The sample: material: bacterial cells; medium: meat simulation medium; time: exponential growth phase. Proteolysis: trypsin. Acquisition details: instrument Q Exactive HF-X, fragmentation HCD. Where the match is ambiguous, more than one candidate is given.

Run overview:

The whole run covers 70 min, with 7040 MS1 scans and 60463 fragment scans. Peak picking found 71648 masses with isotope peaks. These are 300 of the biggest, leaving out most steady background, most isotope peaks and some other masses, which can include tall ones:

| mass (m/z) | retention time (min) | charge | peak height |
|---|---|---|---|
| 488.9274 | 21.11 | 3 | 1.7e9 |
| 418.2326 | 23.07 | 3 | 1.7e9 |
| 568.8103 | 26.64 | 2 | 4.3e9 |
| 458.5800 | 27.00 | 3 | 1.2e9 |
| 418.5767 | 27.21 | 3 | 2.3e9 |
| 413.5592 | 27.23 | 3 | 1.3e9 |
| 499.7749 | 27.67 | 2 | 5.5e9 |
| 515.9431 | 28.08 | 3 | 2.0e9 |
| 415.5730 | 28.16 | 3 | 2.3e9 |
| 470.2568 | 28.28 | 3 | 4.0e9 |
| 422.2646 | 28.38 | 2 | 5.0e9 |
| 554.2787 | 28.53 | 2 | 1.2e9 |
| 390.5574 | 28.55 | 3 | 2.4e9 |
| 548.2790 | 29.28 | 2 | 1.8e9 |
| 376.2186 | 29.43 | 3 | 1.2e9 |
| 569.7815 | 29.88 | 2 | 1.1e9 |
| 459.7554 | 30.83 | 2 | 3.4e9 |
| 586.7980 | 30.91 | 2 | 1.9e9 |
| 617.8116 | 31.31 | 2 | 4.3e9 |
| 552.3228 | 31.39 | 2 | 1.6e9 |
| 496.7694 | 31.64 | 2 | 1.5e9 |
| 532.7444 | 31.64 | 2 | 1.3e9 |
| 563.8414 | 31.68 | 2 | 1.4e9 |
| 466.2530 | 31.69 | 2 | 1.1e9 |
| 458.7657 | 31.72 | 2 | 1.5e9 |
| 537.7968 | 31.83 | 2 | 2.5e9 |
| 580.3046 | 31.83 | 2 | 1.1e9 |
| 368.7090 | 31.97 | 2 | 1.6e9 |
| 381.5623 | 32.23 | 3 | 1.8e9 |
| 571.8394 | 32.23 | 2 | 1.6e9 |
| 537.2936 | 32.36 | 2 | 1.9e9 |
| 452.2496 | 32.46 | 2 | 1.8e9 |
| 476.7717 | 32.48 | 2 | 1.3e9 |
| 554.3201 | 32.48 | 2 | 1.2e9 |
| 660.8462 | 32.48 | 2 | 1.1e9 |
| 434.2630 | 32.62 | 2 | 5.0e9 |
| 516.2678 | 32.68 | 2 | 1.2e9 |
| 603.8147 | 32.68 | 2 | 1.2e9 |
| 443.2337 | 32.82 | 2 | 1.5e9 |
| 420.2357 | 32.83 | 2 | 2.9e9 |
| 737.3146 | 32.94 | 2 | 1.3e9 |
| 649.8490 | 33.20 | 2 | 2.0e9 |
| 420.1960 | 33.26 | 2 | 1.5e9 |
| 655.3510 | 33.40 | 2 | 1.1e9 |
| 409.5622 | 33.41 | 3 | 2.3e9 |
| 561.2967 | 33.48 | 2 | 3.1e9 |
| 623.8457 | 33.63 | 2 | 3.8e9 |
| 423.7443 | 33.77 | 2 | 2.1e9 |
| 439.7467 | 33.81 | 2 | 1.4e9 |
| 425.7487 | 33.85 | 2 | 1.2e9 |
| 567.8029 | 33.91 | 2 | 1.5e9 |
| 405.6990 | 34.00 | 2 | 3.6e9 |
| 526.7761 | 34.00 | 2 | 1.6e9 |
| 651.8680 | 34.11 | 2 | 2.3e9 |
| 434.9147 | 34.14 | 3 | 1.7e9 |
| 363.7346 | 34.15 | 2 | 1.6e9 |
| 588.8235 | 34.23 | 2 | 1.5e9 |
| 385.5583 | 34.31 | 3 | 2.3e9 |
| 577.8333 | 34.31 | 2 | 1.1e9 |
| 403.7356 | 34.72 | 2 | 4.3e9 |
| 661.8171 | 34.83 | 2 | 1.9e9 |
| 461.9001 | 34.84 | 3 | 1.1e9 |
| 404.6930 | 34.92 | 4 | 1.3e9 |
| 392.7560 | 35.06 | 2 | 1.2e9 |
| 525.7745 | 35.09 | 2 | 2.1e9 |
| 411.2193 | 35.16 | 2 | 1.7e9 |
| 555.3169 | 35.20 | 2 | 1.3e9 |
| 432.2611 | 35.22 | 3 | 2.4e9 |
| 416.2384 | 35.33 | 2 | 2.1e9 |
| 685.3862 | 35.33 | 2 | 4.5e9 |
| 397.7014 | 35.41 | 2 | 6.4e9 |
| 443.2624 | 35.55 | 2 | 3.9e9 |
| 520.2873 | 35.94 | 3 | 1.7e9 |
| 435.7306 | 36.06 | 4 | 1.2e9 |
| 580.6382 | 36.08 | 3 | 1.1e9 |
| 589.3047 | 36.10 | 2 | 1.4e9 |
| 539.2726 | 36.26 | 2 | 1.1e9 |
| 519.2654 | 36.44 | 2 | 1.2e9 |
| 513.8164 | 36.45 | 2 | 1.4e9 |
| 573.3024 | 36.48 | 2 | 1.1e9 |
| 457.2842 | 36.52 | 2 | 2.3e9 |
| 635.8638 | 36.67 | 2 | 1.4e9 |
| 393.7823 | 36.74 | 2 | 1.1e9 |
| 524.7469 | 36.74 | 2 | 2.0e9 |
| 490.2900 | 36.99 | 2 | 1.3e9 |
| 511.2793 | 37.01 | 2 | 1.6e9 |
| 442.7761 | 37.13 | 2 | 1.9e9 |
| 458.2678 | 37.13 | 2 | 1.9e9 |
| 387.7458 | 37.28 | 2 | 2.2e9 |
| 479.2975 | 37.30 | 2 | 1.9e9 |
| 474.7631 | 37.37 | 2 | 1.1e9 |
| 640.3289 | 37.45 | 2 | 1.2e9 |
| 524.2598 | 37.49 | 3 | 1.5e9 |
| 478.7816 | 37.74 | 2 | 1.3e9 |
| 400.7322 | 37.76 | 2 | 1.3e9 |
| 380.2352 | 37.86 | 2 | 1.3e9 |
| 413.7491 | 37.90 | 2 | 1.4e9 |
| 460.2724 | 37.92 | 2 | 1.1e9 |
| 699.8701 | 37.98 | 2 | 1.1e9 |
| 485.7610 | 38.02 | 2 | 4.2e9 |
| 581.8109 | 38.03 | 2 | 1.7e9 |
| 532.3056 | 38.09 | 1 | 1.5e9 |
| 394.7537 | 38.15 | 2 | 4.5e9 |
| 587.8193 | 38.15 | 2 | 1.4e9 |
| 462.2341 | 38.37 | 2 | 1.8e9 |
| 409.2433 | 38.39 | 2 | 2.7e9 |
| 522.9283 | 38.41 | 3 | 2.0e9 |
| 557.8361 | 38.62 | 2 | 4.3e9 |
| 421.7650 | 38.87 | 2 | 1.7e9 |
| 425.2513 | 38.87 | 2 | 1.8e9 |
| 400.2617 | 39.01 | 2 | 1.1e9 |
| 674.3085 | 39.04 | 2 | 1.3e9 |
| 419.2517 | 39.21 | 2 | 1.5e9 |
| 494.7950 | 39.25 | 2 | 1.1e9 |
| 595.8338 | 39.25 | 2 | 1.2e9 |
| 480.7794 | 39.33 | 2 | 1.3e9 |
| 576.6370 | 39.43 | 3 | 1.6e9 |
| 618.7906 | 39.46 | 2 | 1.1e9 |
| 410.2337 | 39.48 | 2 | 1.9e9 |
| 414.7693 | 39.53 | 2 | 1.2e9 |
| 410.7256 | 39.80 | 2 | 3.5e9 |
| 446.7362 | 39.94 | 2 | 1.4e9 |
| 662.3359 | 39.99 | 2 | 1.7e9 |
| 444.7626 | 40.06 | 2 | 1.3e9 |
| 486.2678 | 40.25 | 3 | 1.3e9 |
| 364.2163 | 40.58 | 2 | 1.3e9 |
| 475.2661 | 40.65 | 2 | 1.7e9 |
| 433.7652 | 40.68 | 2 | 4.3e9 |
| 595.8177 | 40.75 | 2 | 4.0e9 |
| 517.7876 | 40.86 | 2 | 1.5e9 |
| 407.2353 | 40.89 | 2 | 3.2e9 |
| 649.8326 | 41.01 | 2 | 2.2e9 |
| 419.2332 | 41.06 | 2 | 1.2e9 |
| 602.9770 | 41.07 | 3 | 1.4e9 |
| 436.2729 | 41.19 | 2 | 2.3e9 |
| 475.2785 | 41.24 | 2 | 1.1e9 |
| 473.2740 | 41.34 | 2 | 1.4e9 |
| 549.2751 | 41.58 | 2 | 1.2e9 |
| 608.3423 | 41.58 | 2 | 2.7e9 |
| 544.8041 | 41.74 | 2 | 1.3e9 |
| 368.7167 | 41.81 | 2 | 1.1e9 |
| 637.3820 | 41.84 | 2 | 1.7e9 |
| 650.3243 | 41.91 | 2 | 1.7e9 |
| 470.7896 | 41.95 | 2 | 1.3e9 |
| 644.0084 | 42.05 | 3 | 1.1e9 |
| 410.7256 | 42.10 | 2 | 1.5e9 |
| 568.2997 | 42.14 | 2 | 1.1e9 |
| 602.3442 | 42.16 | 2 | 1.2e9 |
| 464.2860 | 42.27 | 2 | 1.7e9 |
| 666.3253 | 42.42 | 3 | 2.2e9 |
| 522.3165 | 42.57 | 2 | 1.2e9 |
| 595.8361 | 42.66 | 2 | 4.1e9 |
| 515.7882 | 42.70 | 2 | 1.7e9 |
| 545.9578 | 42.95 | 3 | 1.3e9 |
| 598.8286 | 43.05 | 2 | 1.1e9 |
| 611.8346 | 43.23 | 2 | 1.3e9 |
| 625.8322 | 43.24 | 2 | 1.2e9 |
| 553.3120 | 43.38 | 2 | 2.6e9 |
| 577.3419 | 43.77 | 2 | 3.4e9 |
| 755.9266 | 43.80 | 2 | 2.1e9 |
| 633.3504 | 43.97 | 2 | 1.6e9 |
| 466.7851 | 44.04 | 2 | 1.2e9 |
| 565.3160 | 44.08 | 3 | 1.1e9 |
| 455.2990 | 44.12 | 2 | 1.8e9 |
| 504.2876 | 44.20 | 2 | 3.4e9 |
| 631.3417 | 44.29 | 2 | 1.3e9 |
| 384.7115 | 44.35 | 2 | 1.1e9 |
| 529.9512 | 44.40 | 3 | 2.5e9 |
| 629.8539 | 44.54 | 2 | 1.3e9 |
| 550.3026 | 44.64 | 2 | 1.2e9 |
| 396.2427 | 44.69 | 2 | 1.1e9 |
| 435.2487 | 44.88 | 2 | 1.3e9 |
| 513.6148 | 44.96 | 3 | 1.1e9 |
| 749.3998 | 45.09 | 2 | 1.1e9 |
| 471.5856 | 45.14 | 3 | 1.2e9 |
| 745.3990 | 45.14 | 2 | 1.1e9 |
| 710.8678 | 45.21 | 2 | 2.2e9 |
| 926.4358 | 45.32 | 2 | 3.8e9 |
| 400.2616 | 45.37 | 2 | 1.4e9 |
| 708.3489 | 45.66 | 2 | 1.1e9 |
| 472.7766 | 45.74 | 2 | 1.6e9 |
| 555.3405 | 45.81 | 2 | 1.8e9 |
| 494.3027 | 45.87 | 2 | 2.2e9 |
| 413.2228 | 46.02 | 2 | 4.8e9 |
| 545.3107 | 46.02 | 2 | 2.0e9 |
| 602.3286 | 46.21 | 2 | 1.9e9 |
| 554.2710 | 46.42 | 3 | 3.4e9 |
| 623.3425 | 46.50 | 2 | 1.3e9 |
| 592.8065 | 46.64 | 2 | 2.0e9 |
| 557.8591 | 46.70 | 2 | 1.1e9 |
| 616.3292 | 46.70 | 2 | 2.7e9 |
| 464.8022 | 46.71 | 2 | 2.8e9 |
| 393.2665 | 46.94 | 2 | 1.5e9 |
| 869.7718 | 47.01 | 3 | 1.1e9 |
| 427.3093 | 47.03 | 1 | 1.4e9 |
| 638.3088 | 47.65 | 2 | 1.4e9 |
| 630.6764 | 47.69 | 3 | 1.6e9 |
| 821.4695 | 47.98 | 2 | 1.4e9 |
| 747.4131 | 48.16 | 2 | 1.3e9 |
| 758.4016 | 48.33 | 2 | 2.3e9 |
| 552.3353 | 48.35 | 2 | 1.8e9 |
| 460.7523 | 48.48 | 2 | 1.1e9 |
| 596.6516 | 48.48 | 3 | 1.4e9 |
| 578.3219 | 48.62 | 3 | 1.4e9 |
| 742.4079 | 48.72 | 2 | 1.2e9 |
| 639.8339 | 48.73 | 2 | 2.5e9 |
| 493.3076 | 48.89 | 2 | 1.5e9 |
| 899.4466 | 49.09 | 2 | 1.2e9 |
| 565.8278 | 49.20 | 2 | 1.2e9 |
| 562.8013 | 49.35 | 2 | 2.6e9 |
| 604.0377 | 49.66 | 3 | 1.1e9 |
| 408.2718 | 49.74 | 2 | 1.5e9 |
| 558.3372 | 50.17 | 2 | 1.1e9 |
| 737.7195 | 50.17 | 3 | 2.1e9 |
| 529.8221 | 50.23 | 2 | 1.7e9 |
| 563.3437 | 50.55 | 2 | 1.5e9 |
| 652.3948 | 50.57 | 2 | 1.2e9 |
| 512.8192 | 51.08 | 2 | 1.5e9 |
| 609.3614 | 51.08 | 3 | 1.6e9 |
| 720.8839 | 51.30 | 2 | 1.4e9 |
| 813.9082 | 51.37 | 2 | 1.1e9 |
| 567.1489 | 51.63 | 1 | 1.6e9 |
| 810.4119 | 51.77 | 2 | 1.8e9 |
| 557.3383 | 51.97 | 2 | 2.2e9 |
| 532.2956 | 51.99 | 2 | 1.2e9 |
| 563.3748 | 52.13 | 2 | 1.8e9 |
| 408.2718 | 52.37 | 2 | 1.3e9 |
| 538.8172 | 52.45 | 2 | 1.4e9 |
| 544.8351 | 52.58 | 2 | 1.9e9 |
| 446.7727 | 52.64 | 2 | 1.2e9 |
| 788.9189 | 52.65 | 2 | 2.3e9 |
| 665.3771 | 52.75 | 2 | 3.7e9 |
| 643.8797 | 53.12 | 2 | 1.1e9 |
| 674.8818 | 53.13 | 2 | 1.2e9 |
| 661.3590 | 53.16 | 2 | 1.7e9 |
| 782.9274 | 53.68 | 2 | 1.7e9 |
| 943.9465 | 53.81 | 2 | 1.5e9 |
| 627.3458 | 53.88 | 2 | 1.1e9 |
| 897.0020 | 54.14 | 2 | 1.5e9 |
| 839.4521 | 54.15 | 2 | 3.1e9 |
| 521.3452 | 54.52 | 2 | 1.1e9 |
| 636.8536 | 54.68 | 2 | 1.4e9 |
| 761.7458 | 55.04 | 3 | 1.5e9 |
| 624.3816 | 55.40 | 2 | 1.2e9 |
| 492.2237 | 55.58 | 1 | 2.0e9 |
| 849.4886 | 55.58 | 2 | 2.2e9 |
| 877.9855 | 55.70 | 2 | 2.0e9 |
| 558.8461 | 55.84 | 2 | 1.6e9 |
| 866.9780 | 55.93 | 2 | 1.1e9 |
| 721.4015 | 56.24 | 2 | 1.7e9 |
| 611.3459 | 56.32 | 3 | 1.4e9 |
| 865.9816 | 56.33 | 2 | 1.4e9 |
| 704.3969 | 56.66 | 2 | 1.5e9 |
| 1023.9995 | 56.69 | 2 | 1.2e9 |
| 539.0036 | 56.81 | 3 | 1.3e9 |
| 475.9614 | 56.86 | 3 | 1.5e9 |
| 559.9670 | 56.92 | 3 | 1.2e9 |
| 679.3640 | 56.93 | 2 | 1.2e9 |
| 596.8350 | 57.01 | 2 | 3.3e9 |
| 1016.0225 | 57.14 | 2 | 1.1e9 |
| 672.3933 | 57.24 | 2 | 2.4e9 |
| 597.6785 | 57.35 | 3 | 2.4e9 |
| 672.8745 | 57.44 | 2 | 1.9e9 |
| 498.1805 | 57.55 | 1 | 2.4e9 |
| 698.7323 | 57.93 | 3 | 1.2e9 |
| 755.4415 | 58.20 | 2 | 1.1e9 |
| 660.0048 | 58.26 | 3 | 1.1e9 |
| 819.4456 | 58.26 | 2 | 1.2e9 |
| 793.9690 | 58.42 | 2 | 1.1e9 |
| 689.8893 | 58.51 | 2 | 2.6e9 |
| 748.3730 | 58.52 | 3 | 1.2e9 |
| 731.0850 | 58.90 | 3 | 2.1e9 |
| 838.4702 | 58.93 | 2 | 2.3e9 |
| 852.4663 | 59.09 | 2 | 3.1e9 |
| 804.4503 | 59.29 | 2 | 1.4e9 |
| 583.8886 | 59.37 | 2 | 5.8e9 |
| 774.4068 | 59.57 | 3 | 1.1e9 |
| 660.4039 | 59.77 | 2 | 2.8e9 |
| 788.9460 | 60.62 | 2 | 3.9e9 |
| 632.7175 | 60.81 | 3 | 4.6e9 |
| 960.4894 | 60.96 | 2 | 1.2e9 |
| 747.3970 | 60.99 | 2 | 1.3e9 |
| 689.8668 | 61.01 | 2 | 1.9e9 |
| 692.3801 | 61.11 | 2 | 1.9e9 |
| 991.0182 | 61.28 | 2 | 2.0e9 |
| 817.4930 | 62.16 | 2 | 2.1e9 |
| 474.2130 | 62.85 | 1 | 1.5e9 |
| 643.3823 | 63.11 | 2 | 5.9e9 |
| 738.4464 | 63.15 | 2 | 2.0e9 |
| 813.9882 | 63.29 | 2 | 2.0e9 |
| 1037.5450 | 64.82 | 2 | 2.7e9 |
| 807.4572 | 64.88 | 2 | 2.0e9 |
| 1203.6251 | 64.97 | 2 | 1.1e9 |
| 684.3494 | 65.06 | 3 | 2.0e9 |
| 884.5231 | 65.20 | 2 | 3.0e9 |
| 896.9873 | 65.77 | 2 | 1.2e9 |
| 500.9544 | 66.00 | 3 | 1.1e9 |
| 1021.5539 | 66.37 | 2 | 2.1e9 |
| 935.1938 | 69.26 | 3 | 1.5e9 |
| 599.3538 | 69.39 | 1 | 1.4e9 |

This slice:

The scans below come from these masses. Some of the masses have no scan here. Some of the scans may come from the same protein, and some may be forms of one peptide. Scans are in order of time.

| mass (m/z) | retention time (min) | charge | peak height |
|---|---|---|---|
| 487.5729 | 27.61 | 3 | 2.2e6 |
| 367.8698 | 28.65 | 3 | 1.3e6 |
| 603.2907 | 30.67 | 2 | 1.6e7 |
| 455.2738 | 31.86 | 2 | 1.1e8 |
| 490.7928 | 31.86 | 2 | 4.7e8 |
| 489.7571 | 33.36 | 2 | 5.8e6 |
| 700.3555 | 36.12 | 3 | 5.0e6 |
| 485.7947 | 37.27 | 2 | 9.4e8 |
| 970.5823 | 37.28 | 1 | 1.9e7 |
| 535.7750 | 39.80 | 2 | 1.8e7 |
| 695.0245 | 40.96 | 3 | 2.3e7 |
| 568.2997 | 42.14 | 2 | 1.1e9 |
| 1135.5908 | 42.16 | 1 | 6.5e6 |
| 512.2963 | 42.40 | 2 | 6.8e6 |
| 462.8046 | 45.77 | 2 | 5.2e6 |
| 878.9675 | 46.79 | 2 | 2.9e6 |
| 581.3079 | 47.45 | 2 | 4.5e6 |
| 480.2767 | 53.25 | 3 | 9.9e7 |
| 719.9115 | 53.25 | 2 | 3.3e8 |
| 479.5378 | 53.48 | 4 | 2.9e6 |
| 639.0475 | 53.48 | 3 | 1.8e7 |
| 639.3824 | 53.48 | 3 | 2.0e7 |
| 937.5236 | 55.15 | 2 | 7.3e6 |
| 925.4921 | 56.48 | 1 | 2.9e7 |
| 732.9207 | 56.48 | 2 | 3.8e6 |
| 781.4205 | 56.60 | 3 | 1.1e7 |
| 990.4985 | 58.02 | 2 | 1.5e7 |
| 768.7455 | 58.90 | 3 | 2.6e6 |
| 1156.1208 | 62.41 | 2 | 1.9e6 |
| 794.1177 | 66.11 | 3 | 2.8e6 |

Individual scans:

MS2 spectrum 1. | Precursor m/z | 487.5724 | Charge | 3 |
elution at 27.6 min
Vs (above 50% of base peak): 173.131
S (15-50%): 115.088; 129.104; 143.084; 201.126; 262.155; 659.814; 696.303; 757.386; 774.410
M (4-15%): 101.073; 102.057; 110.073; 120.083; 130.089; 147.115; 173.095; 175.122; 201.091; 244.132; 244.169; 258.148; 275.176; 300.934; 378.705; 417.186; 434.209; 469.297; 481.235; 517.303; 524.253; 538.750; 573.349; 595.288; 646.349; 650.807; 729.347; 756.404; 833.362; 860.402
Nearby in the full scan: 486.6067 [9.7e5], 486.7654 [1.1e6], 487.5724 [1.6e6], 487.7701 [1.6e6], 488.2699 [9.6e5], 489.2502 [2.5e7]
Best hit: AAELDKHGDFDSR
Match confidence: 0.99
Alternatives: nothing close
Peak identities: 175.12 (y1); 262.16 (y2); 524.25 (y4); 696.30 (y6); 833.36 (y7); 417.19 (y7++); 481.24 (y8++); 538.75 (y9++); 595.29 (y10++); 659.81 (y11++); 143.08 (b2); 650.81 (y11-H2O++); 115.09 (a2); 244.13 (a3); 102.06 (E immonium); 110.07 (H immonium); 120.08 (F immonium)

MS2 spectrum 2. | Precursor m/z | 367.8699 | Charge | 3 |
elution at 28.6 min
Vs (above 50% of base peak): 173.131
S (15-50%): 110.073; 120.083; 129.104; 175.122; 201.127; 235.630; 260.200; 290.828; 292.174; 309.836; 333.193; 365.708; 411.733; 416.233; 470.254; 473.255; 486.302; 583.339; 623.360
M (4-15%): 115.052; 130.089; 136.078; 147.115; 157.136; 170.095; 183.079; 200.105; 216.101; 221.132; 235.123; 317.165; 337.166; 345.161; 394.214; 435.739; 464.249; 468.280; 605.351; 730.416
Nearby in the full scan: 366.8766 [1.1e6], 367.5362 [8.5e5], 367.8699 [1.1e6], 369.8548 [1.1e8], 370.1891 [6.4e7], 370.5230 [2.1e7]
Best hit: RGGTFLHSAR
Match confidence: 0.90
Alternatives: nothing close
Peak identities: 175.12 (y1); 333.19 (y3); 470.25 (y4); 235.63 (y4++); 583.34 (y5); 292.17 (y5++); 730.42 (y6); 365.71 (y6++); 416.23 (y7++); 473.26 (y9++); 464.25 (b9++); 435.74 (y8-H2O++); 115.05 (GG internal); 216.10 (GGT internal); 110.07 (H immonium); 120.08 (F immonium)

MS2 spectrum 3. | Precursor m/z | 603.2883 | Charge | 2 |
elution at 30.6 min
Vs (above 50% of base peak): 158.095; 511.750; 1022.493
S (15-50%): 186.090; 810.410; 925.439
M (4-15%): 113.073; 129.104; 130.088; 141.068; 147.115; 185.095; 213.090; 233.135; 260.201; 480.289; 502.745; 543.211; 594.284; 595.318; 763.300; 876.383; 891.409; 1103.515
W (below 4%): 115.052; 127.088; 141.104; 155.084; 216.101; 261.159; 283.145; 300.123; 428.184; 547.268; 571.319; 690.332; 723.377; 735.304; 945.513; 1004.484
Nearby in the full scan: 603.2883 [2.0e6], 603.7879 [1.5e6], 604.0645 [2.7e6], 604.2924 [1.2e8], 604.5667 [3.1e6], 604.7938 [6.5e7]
Best hit: QSVSNWENNK
Match confidence: 0.90
Alternatives: nothing close
Peak identities: 147.12 (y1); 261.16 (y2); 690.33 (y5); 891.41 (y7); 216.10 (b2); 129.10 (y1-H2O); 130.09 (y1-NH3); 594.28 (p-H2O++)

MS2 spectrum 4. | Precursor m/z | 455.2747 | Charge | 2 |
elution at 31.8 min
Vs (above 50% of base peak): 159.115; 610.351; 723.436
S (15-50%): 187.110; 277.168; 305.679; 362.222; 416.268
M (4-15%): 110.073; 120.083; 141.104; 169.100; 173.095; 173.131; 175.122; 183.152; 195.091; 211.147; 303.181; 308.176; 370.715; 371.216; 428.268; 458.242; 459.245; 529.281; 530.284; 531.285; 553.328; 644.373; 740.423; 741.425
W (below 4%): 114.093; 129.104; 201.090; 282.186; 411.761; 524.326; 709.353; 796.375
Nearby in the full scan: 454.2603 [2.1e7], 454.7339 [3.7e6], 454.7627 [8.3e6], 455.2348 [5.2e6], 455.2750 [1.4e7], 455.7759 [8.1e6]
Best hit: SVLGHIQR
Match confidence: 0.99
Alternatives: nothing close
Peak identities: 175.12 (y1); 303.18 (y2); 416.27 (y3); 553.33 (y4); 277.17 (y4++); 610.35 (y5); 305.68 (y5++); 723.44 (y6); 362.22 (y6++); 411.76 (y7++); 187.11 (b2); 169.10 (b2-H2O); 282.19 (b3-H2O); 159.12 (a2); 195.09 (GH internal); 308.18 (LGH internal); 110.07 (H immonium)

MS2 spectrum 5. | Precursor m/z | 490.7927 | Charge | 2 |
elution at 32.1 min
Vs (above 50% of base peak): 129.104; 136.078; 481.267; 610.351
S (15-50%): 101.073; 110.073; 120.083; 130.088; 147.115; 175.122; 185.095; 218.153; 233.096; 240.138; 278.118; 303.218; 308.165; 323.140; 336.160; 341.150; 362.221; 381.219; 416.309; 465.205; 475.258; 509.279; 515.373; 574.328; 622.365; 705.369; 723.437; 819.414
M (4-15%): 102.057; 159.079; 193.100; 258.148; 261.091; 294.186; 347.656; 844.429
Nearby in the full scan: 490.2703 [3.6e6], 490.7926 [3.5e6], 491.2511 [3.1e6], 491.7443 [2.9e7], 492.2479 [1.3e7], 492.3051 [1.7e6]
Relative to scan 4, this peptide measures about 71.04 Da heavier. The two peak together, so the shorter may have broken off the longer in the ion source. The peaks in common include scan 4's y1, y5, y6 and y6++. Moved by the same mass: scan 4's b2 to 258.15 (b3 here).
Best hit: ASVLGHIQR
Match confidence: 0.98
Alternatives: nothing close
Peak identities: 175.12 (y1); 610.35 (y5); 723.44 (y6); 362.22 (y6++); 159.08 (b2); 258.15 (b3); 240.14 (b3-H2O); 101.07 (Q immonium); 110.07 (H immonium)
Likely interfering peptide: YNMVAADAK (2+), giving 147.12 (y1); 218.15 (y2); 278.12 (b2); 475.26 (y5); 574.33 (y6); 705.37 (y7); 819.41 (y8)

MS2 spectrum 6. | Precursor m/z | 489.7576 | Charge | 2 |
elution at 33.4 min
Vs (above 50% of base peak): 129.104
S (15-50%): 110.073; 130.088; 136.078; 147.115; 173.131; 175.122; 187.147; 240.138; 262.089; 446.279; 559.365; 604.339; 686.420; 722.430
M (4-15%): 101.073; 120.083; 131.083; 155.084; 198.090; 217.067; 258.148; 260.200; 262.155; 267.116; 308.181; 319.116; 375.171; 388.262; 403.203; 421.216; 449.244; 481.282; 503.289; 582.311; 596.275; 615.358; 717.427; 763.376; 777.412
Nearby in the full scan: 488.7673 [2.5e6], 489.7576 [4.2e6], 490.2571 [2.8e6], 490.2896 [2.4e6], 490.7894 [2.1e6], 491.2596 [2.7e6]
Best hit: M(+15.99)NLTDLQK
Match confidence: 0.99
Alternatives: nothing close
Peak identities: 147.12 (y1); 388.26 (y3); 503.29 (y4); 604.34 (y5); 717.43 (y6); 262.09 (b2); 375.17 (b3); 129.10 (y1-H2O); 130.09 (y1-NH3); 258.15 (y2-NH3); 198.09 (b2-CH4SO); 101.07 (Q immonium)

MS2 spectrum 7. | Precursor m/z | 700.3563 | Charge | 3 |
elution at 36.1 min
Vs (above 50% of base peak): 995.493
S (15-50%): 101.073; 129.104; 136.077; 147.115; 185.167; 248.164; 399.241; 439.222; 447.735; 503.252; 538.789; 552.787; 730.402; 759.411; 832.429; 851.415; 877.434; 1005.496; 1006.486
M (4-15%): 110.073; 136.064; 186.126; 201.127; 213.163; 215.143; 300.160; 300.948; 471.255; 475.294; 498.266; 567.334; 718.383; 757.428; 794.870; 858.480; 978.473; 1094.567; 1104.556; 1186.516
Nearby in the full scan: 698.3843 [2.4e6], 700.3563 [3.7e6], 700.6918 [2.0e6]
Best hit: LERPAYM(+15.99)QVYNNEQVTK
Match confidence: 0.99
Alternatives: nothing close
Peak identities: 147.12 (y1); 248.16 (y2); 475.29 (y4); 718.38 (y6); 832.43 (y7); 995.49 (y8); 1094.57 (y9); 399.24 (b3); 567.33 (b5); 730.40 (b6); 877.43 (b7); 439.22 (b7++); 1005.50 (b8); 503.25 (b8++); 1104.56 (b9); 552.79 (b9++); 129.10 (y1-H2O); 978.47 (y8-NH3); 215.14 (a2); 201.13 (VT internal); 101.07 (Q immonium); 136.08 (Y immonium)

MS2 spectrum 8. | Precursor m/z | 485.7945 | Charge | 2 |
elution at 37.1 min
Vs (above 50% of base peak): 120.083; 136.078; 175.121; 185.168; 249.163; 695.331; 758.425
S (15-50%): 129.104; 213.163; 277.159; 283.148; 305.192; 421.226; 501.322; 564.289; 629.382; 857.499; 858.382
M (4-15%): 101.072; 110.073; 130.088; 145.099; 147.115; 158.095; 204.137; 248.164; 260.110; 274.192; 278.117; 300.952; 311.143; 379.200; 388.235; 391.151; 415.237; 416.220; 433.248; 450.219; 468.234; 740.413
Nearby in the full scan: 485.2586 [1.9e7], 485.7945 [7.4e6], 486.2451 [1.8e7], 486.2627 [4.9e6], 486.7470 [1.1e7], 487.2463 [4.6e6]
Best hit: IVEQLNVR
Match confidence: 0.99
Alternatives: nothing close
Peak identities: 175.12 (y1); 274.19 (y2); 388.24 (y3); 501.32 (y4); 629.38 (y5); 758.43 (y6); 857.50 (y7); 213.16 (b2); 158.10 (y1-NH3); 740.41 (y6-H2O); 185.17 (a2); 101.07 (Q immonium)

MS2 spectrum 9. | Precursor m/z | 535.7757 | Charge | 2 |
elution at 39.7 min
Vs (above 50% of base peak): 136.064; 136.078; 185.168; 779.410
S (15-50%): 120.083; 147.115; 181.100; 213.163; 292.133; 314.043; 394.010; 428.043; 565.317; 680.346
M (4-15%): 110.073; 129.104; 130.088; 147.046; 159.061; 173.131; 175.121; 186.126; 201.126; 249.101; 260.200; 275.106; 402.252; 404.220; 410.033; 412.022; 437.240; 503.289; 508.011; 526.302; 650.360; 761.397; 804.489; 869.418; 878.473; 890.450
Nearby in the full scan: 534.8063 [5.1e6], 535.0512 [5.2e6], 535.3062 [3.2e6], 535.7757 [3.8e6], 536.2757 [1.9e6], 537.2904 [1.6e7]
Best hit: YQVDYGIGR
Match confidence: 0.99
Alternatives: nothing close
Peak identities: 175.12 (y1); 402.25 (y4); 565.32 (y5); 680.35 (y6); 779.41 (y7); 292.13 (b2); 761.40 (y7-H2O); 890.45 (y8-NH3); 275.11 (b2-NH3); 136.08 (Y immonium)

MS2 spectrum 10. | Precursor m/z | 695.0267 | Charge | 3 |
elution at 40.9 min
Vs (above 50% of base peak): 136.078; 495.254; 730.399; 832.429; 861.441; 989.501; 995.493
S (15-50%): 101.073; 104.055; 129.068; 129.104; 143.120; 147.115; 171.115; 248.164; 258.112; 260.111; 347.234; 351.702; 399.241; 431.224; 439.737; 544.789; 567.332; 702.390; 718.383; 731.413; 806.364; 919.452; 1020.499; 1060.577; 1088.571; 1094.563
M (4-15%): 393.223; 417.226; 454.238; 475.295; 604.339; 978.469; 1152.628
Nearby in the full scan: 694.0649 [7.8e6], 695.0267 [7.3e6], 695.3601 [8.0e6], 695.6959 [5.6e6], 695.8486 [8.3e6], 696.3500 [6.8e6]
Relative to scan 7, the neutral mass is about 15.99 Da lighter. Shared peaks include scan 7's b6, y1, y2, y4, y6, y7, y8 and y9. Shifted by that mass, divided by the ion's charge: that scan's b7 to 861.44, b7++ to 431.22, b8 to 989.50, b8++ to 495.25, b9 to 1088.57.
Best hit: LERPAYMQVYNNEQVTK
Match confidence: 0.99
Alternatives: nothing close
Peak identities: 147.12 (y1); 248.16 (y2); 347.23 (y3); 475.30 (y4); 604.34 (y5); 718.38 (y6); 832.43 (y7); 995.49 (y8); 1094.56 (y9); 399.24 (b3); 567.33 (b5); 730.40 (b6); 861.44 (b7); 431.22 (b7++); 989.50 (b8); 495.25 (b8++); 1088.57 (b9); 544.79 (b9++); 129.10 (y1-H2O); 978.47 (y8-NH3); 1060.58 (a9); 260.11 (MQ internal); 101.07 (Q immonium); 104.06 (M immonium); 136.08 (Y immonium)
Likely interfering peptide: GAEITISAEGADEK (2+), giving 129.07 (b2); 258.11 (b3); 806.36 (y8); 919.45 (y9); 1020.50 (y10)

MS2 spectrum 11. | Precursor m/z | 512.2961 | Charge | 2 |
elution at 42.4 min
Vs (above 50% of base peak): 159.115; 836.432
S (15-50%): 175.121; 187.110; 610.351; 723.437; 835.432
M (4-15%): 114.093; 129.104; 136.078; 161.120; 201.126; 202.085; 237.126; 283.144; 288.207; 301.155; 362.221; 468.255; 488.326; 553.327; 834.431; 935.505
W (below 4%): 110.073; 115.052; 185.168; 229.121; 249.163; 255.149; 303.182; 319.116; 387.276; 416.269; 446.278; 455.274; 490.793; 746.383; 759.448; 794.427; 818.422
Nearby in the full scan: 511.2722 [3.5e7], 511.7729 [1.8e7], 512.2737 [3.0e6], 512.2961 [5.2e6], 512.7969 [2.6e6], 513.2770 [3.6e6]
Relative to scan 5, the neutral mass is about 43.01 Da heavier. Recurring here: scan 5's y1, y5, y6 and y6++. Moved by the same mass: that scan's b2 to 202.09, b3 to 301.16.
Best hit: (+43.01)-ASVLGHIQR
Match confidence: 0.85
Alternatives: none of these - 0.15
Peak identities: 175.12 (y1); 303.18 (y2); 416.27 (y3); 553.33 (y4); 610.35 (y5); 723.44 (y6); 362.22 (y6++); 455.27 (y8++); 115.05 (b1); 202.09 (b2); 301.16 (b3); 283.14 (b3-H2O); 110.07 (H immonium)

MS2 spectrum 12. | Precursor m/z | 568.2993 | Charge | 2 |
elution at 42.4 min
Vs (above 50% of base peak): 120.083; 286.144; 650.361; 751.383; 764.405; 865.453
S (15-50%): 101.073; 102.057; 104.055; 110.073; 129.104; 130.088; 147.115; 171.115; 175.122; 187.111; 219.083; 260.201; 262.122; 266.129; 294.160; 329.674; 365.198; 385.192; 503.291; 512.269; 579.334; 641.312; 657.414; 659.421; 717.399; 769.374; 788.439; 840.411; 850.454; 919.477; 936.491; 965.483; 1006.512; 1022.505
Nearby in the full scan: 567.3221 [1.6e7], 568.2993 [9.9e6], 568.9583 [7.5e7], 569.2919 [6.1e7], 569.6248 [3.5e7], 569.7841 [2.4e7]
Best hit: LGDVGDYIQR
Match confidence: 0.99
Alternatives: nothing close
Peak identities: 175.12 (y1); 579.33 (y4); 751.38 (y6); 850.45 (y7); 965.48 (y8); 1022.51 (y9); 171.12 (b2); 286.14 (b3); 101.07 (Q immonium)

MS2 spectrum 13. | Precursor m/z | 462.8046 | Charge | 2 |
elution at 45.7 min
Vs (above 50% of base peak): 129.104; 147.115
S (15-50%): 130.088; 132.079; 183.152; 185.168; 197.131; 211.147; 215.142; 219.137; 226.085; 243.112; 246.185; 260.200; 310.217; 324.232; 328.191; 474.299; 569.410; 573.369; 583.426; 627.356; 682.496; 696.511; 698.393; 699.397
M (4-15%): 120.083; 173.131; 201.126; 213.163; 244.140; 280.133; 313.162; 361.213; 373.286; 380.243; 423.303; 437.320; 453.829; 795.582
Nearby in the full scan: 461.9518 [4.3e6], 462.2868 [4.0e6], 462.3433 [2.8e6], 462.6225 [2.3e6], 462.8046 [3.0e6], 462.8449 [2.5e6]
Best hit: NQLPVIIK
Match confidence: 0.99
Alternatives: nothing close
Peak identities: 147.12 (y1); 260.20 (y2); 373.29 (y3); 569.41 (y5); 682.50 (y6); 243.11 (b2); 129.10 (y1-H2O); 130.09 (y1-NH3); 226.09 (b2-NH3); 310.22 (LPV internal); 423.30 (LPVI internal)
Likely interfering peptide: KIAAGADAIVLDVK (3+), giving 246.19 (y2); 361.21 (y3); 474.30 (y4); 573.37 (y5); 627.36 (b7); 698.39 (b8)

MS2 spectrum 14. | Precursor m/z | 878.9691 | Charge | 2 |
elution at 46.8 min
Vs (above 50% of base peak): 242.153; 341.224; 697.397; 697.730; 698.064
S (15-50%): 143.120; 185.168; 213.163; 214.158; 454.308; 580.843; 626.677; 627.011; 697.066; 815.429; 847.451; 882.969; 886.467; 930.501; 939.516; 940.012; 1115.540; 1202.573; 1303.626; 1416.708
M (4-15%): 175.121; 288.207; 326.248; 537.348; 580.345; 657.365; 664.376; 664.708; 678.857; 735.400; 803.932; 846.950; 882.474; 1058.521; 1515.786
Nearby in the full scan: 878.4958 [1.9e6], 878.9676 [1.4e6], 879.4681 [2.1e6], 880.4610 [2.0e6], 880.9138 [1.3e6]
Best hit: (+57.02)-IAVLTSGGDAPGMNAAVR
Match confidence: 0.70
Alternatives: none of these - 0.30
Peak identities: 175.12 (y1); 815.43 (y8); 886.47 (y9); 1058.52 (y11); 1115.54 (y12); 1202.57 (y13); 1303.63 (y14); 1416.71 (y15); 1515.79 (y16); 242.15 (b2); 341.22 (b3); 454.31 (b4); 537.35 (b5-H2O); 143.12 (a1); 214.16 (a2); 185.17 (VL-CO internal); 213.16 (VL internal)

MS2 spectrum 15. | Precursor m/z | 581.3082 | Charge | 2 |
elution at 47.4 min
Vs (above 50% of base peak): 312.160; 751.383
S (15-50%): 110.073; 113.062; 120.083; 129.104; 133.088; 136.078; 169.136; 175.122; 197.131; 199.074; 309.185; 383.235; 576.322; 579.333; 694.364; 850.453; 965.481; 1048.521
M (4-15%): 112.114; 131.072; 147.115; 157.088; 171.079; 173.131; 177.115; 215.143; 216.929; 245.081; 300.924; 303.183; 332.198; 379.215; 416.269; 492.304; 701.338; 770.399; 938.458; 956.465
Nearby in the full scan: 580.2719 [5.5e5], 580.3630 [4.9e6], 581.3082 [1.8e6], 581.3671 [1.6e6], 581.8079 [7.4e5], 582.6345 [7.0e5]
Compared with scan 12, the neutral mass is about 26.02 Da heavier. The peaks in common include that scan's y1, y4, y6, y7 and y8. Moved by the same mass: scan 12's b2 to 197.13, b3 to 312.16.
Best hit: (+26.02)-LGDVGDYIQR
Match confidence: 0.70
Alternatives: none of these - 0.30
Peak identities: 175.12 (y1); 303.18 (y2); 416.27 (y3); 579.33 (y4); 694.36 (y5); 751.38 (y6); 850.45 (y7); 965.48 (y8); 197.13 (b2); 312.16 (b3); 112.11 (a1); 169.14 (a2); 136.08 (Y immonium)

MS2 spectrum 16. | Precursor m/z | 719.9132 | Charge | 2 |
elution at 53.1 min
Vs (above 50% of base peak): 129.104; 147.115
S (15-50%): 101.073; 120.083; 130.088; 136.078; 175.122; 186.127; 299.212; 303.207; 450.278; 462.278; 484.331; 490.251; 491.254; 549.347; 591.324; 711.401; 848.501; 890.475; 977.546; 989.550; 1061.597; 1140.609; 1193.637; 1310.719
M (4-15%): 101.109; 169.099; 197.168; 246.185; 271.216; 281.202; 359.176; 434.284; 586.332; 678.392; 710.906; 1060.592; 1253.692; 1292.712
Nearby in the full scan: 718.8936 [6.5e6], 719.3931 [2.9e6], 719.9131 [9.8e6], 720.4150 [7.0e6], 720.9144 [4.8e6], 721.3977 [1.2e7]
Best hit: KGIYEGLEVFGVK
Match confidence: 0.99
Alternatives: nothing close
Peak identities: 147.12 (y1); 246.19 (y2); 303.21 (y3); 450.28 (y4); 549.35 (y5); 678.39 (y6); 848.50 (y8); 977.55 (y9); 1140.61 (y10); 1253.69 (y11); 1310.72 (y12); 186.13 (b2); 299.21 (b3); 462.28 (b4); 591.32 (b5); 890.48 (b8); 989.55 (b9); 1193.64 (b11); 1292.71 (b12); 129.10 (y1-H2O); 130.09 (y1-NH3); 169.10 (b2-NH3); 281.20 (b3-H2O); 101.11 (a1); 271.22 (a3); 434.28 (a4); 710.91 (p-H2O++); 711.40 (p-NH3++); 120.08 (F immonium); 136.08 (Y immonium)

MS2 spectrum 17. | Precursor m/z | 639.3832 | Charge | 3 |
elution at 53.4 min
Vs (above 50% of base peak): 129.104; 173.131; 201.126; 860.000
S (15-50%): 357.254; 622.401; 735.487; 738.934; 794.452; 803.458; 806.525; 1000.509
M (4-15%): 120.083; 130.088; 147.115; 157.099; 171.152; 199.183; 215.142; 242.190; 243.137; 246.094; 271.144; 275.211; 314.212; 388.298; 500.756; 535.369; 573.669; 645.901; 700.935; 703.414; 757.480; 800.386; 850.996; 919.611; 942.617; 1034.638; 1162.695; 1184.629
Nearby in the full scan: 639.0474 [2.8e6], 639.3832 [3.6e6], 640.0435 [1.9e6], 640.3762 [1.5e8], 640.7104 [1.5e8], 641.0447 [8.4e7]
Best hit: GVNMIIAHHPLLYVPIK isolated at M+1
Match confidence: 0.90
Alternatives: nothing close
Peak identities: 147.12 (y1); 357.25 (y3); 942.62 (y8); 700.94 (y12++); 757.48 (y13++); 157.10 (b2); 271.14 (b3); 130.09 (y1-NH3); 242.19 (y2-H2O); 129.10 (a2)

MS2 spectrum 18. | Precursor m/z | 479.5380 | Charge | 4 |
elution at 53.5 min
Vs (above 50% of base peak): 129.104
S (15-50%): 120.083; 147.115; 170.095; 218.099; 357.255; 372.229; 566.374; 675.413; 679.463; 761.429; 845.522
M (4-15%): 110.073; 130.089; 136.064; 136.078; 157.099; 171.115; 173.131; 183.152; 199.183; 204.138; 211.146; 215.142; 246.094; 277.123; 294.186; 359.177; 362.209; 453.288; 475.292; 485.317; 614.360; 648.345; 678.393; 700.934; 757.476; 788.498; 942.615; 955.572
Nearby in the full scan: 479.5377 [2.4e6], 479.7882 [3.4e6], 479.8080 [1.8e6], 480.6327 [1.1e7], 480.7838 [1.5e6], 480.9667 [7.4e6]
Best hit: GVNMIIAHHPLLYVPIK
Match confidence: 0.90
Alternatives: nothing close
Peak identities: 147.12 (y1); 357.26 (y3); 942.62 (y8); 700.93 (y12++); 757.48 (y13++); 157.10 (b2); 130.09 (y1-NH3); 129.10 (a2); 359.18 (NMI internal); 110.07 (H immonium); 136.08 (Y immonium)
Likely interfering peptide: LGISLLGTGK (2+), giving 171.12 (b2); 204.14 (y2); 362.21 (y4); 475.29 (y5); 675.41 (y7); 788.50 (y8); 845.52 (y9)

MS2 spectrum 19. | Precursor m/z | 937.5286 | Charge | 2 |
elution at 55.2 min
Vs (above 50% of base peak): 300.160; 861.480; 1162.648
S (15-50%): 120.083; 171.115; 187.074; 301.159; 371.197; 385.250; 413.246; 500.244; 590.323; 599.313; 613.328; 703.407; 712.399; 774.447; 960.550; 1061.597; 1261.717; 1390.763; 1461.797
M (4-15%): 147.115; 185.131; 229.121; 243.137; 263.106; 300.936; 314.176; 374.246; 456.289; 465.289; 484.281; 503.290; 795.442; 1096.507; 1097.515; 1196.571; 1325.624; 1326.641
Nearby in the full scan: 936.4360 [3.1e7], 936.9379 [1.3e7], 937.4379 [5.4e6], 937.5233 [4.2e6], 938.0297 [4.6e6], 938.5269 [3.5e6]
Best hit: IGELAEVTTVSALSEQVK
Match confidence: 0.90
Alternatives: nothing close
Peak identities: 147.12 (y1); 374.25 (y3); 503.29 (y4); 590.32 (y5); 703.41 (y6); 774.45 (y7); 861.48 (y8); 960.55 (y9); 1061.60 (y10); 1162.65 (y11); 1261.72 (y12); 1390.76 (y13); 1461.80 (y14); 171.12 (b2); 300.16 (b3); 413.25 (b4); 484.28 (b5); 613.33 (b6); 712.40 (b7); 795.44 (b8-H2O); 385.25 (a4); 456.29 (a5); 185.13 (LA internal); 187.07 (GE internal); 229.12 (EV internal); 243.14 (EL internal); 314.18 (ELA internal); 371.20 (GELA internal)

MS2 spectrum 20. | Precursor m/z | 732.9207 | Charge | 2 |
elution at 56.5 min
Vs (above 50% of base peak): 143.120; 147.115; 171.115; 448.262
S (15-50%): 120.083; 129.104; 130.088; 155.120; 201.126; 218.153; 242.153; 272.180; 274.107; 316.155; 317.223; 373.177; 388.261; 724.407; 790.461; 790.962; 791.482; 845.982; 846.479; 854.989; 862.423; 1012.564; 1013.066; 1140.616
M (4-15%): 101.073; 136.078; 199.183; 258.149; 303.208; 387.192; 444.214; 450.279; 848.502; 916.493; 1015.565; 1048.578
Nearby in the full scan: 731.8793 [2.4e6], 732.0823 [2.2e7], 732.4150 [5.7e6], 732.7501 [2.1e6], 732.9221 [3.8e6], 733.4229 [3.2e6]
Best hit: (+26.02)-KGIYEGLEVFGVK
Match confidence: 0.40
Alternatives: none of these - 0.60
Peak identities: 147.12 (y1); 303.21 (y3); 450.28 (y4); 791.48 (y7); 848.50 (y8); 1140.62 (y10); 155.12 (b1); 916.49 (b8); 1015.57 (b9); 129.10 (y1-H2O); 130.09 (y1-NH3); 724.41 (p-NH3++); 120.08 (F immonium); 136.08 (Y immonium)

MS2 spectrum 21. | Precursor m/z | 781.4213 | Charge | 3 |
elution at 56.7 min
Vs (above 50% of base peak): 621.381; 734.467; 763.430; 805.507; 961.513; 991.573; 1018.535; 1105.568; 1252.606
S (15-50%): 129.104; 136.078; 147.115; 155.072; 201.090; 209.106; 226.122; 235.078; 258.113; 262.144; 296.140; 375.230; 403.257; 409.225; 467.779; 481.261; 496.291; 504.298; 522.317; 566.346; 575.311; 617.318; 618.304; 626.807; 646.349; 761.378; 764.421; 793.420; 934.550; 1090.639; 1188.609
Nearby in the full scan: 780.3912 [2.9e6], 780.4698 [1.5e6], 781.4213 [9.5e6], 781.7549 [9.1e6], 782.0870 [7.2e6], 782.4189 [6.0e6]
Best hit: AHSIIVLAEGVM(+15.99)SGPAFAAELDK
Match confidence: 0.99
Alternatives: nothing close
Peak identities: 147.12 (y1); 262.14 (y2); 375.23 (y3); 575.31 (y5); 646.35 (y6); 793.42 (y7); 961.51 (y9); 481.26 (y9++); 1018.54 (y10); 1105.57 (y11); 1252.61 (y12); 626.81 (y12++); 209.11 (b2); 296.14 (b3); 409.23 (b4); 522.32 (b5); 621.38 (b6); 734.47 (b7); 805.51 (b8); 403.26 (b8++); 934.55 (b9); 467.78 (b9++); 991.57 (b10); 496.29 (b10++); 1090.64 (b11); 129.10 (y1-H2O); 1188.61 (y12-CH4SO); 504.30 (b5-H2O); 201.09 (AE internal); 226.12 (GPA internal); 235.08 (M(+15.99)S internal); 258.11 (AEG internal)

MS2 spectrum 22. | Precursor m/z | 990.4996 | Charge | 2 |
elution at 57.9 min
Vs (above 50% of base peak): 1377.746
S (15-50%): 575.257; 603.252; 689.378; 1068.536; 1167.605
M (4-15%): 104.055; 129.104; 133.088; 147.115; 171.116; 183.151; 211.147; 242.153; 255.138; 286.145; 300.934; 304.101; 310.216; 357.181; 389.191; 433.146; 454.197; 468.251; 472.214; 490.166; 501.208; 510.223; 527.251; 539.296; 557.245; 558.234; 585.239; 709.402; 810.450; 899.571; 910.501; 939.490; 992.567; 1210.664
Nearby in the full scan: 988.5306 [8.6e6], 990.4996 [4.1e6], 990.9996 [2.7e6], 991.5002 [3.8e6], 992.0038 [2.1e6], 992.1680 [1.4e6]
Best hit: ADMDGLPIVEETGLAYASK
Match confidence: 0.99
Alternatives: nothing close
Peak identities: 147.12 (y1); 468.25 (y4); 539.30 (y5); 709.40 (y7); 810.45 (y8); 939.49 (y9); 1068.54 (y10); 1167.61 (y11); 1377.75 (y13); 689.38 (y13++); 433.15 (b4); 490.17 (b5); 603.25 (b6); 129.10 (y1-H2O); 585.24 (b6-H2O); 575.26 (a6); 171.12 (GL internal); 183.15 (LP-CO internal); 211.15 (LP internal); 242.15 (GLA internal); 286.15 (DGL internal); 304.10 (MDG internal); 310.22 (PIV internal); 104.06 (M immonium)

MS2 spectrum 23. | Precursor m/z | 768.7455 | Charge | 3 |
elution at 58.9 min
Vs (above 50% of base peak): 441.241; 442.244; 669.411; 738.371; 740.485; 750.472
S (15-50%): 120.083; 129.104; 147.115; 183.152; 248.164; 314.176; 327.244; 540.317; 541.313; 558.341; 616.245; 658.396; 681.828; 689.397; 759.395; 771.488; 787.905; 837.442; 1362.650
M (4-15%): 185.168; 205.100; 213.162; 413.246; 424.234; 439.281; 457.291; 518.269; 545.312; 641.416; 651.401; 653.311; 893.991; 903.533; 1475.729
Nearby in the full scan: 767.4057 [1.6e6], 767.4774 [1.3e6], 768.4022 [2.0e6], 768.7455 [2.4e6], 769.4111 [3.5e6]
Best hit: FGIEALVVIGGDGSYHGAEALTK
Match confidence: 0.90
Alternatives: nothing close
Peak identities: 147.12 (y1); 248.16 (y2); 689.40 (y7); 653.31 (y13++); 1362.65 (y14); 681.83 (y14++); 1475.73 (y15); 738.37 (y15++); 787.91 (y16++); 837.44 (y17++); 893.99 (y18++); 205.10 (b2); 518.27 (b5); 129.10 (y1-H2O); 314.18 (IEA internal); 413.25 (EALV internal); 120.08 (F immonium)

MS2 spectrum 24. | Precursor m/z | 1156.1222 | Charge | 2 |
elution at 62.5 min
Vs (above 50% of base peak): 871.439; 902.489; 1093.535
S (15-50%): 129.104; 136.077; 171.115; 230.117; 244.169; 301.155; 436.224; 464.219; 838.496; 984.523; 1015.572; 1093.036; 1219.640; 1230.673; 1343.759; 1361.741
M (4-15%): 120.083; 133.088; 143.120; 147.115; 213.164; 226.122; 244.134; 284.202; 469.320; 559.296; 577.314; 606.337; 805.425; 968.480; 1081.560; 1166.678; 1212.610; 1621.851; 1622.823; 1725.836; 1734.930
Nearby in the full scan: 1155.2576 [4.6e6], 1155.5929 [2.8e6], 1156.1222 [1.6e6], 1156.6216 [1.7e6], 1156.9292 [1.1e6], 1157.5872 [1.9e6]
Best hit: TQAYLLDYLSQLPQANM(+15.99)VVK
Match confidence: 0.99
Alternatives: nothing close
Peak identities: 147.12 (y1); 606.34 (y5); 902.49 (y8); 1015.57 (y9); 1230.67 (y11); 1343.76 (y12); 1621.85 (y14); 1734.93 (y15); 230.12 (b2); 301.16 (b3); 464.22 (b4); 577.31 (b5); 805.43 (b7); 968.48 (b8); 1081.56 (b9); 129.10 (y1-H2O); 559.30 (b5-H2O); 436.22 (a4); 226.12 (PQ internal); 136.08 (Y immonium)

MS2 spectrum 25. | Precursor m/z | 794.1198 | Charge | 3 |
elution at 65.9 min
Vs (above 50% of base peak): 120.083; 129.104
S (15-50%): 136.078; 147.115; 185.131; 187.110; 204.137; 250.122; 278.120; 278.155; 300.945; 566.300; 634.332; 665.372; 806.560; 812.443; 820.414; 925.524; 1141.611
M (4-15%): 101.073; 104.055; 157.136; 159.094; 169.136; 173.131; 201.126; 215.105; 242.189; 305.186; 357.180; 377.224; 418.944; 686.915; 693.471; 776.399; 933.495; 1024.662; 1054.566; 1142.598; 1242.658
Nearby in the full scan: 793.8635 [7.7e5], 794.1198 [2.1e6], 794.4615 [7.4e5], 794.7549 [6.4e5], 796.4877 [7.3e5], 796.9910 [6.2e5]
Best hit: IALKPGLLFANTSELFVNFTGK
Match confidence: 0.90
Alternatives: nothing close
Peak identities: 147.12 (y1); 204.14 (y2); 305.19 (y3); 566.30 (y5); 665.37 (y6); 812.44 (y7); 925.52 (y8); 1054.57 (y9); 1141.61 (y10); 1242.66 (y11); 185.13 (b2); 693.47 (b7); 806.56 (b8); 1024.66 (b10); 129.10 (y1-H2O); 187.11 (y2-NH3); 157.14 (a2); 242.19 (LK internal); 120.08 (F immonium)

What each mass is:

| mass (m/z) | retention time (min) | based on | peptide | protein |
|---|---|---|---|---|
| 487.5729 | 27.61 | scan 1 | AAELDKHGDFDSR | pfkA |
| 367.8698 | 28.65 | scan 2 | RGGTFLHSAR | pfkA |
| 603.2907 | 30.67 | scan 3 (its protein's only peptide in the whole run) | QSVSNWENNK | Transcriptional regulator (A0A1D2KFI5) (rests on one peptide) |
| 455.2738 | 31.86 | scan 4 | SVLGHIQR | pfkA |
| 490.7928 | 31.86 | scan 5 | ASVLGHIQR | pfkA |
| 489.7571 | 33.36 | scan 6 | M(+15.99)NLTDLQK | N-acetyldiaminopimelate deacetylase (A0A1D2LED5) |
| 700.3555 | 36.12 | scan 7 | LERPAYM(+15.99)QVYNNEQVTK | N-acetyldiaminopimelate deacetylase (A0A1D2LED5) |
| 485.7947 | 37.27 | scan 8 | IVEQLNVR | pfkA |
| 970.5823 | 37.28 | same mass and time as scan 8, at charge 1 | IVEQLNVR | pfkA |
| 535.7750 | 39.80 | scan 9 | YQVDYGIGR | GTP cyclohydrolase 1 type 2 homolog (A0A2X0Q454) |
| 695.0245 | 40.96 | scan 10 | LERPAYMQVYNNEQVTK | N-acetyldiaminopimelate deacetylase (A0A1D2LED5) |
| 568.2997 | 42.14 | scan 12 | LGDVGDYIQR | pfkA |
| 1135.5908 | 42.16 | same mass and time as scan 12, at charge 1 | LGDVGDYIQR | pfkA |
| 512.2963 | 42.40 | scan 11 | (+43.01)-ASVLGHIQR | pfkA |
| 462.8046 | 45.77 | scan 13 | NQLPVIIK | YdbS-like PH domain-containing protein (A0A1D2LY79) |
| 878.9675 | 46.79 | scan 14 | (+57.02)-IAVLTSGGDAPGMNAAVR (uncertain) | pfkA, if the peptide is right |
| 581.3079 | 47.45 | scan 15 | (+26.02)-LGDVGDYIQR (uncertain) | pfkA, if the peptide is right |
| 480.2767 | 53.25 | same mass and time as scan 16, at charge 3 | KGIYEGLEVFGVK | pfkA |
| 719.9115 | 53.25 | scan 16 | KGIYEGLEVFGVK | pfkA |
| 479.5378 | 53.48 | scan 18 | GVNMIIAHHPLLYVPIK | GTP cyclohydrolase 1 type 2 homolog (A0A2X0Q454) |
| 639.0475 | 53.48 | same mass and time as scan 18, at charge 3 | GVNMIIAHHPLLYVPIK | GTP cyclohydrolase 1 type 2 homolog (A0A2X0Q454) |
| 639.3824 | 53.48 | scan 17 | GVNMIIAHHPLLYVPIK isolated at M+1 | GTP cyclohydrolase 1 type 2 homolog (A0A2X0Q454) |
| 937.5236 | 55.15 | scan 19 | IGELAEVTTVSALSEQVK | GTP cyclohydrolase 1 type 2 homolog (A0A2X0Q454) |
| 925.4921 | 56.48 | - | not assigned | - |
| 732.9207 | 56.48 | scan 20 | (+26.02)-KGIYEGLEVFGVK (only a guess) | pfkA, if the peptide is right |
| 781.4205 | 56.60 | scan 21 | AHSIIVLAEGVM(+15.99)SGPAFAAELDK | pfkA |
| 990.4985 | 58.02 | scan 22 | ADMDGLPIVEETGLAYASK | N-acetyldiaminopimelate deacetylase (A0A1D2LED5) |
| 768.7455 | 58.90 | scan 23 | FGIEALVVIGGDGSYHGAEALTK | pfkA |
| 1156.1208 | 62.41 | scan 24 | TQAYLLDYLSQLPQANM(+15.99)VVK | N-acetyldiaminopimelate deacetylase (A0A1D2LED5) |
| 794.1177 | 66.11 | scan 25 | IALKPGLLFANTSELFVNFTGK | N-acetyldiaminopimelate deacetylase (A0A1D2LED5) |

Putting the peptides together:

- Scans 1, 2, 4, 5, 8, 11, 12, 16, 21 and 23: 9 peptides of ATP-dependent 6-phosphofructokinase (pfkA, A0A1D2KC71). These scans cover residues 26-38, 54-72, 92-114, 201-208 and 214-252 of its 319 residues. Scans 14, 15 and 20 may belong here too.
- Scans 6, 7, 10, 22, 24 and 25: 5 peptides of N-acetyldiaminopimelate deacetylase (CNY62_08965, A0A1D2LED5). These scans cover residues 1-8, 26-45, 68-86, 164-185 and 282-298 of its 374 residues.
- Scans 9, 17, 18 and 19: 3 peptides of GTP cyclohydrolase 1 type 2 homolog (BTBSAS_230030, A0A2X0Q454). These scans cover residues 58-74 and 133-159 of its 262 residues.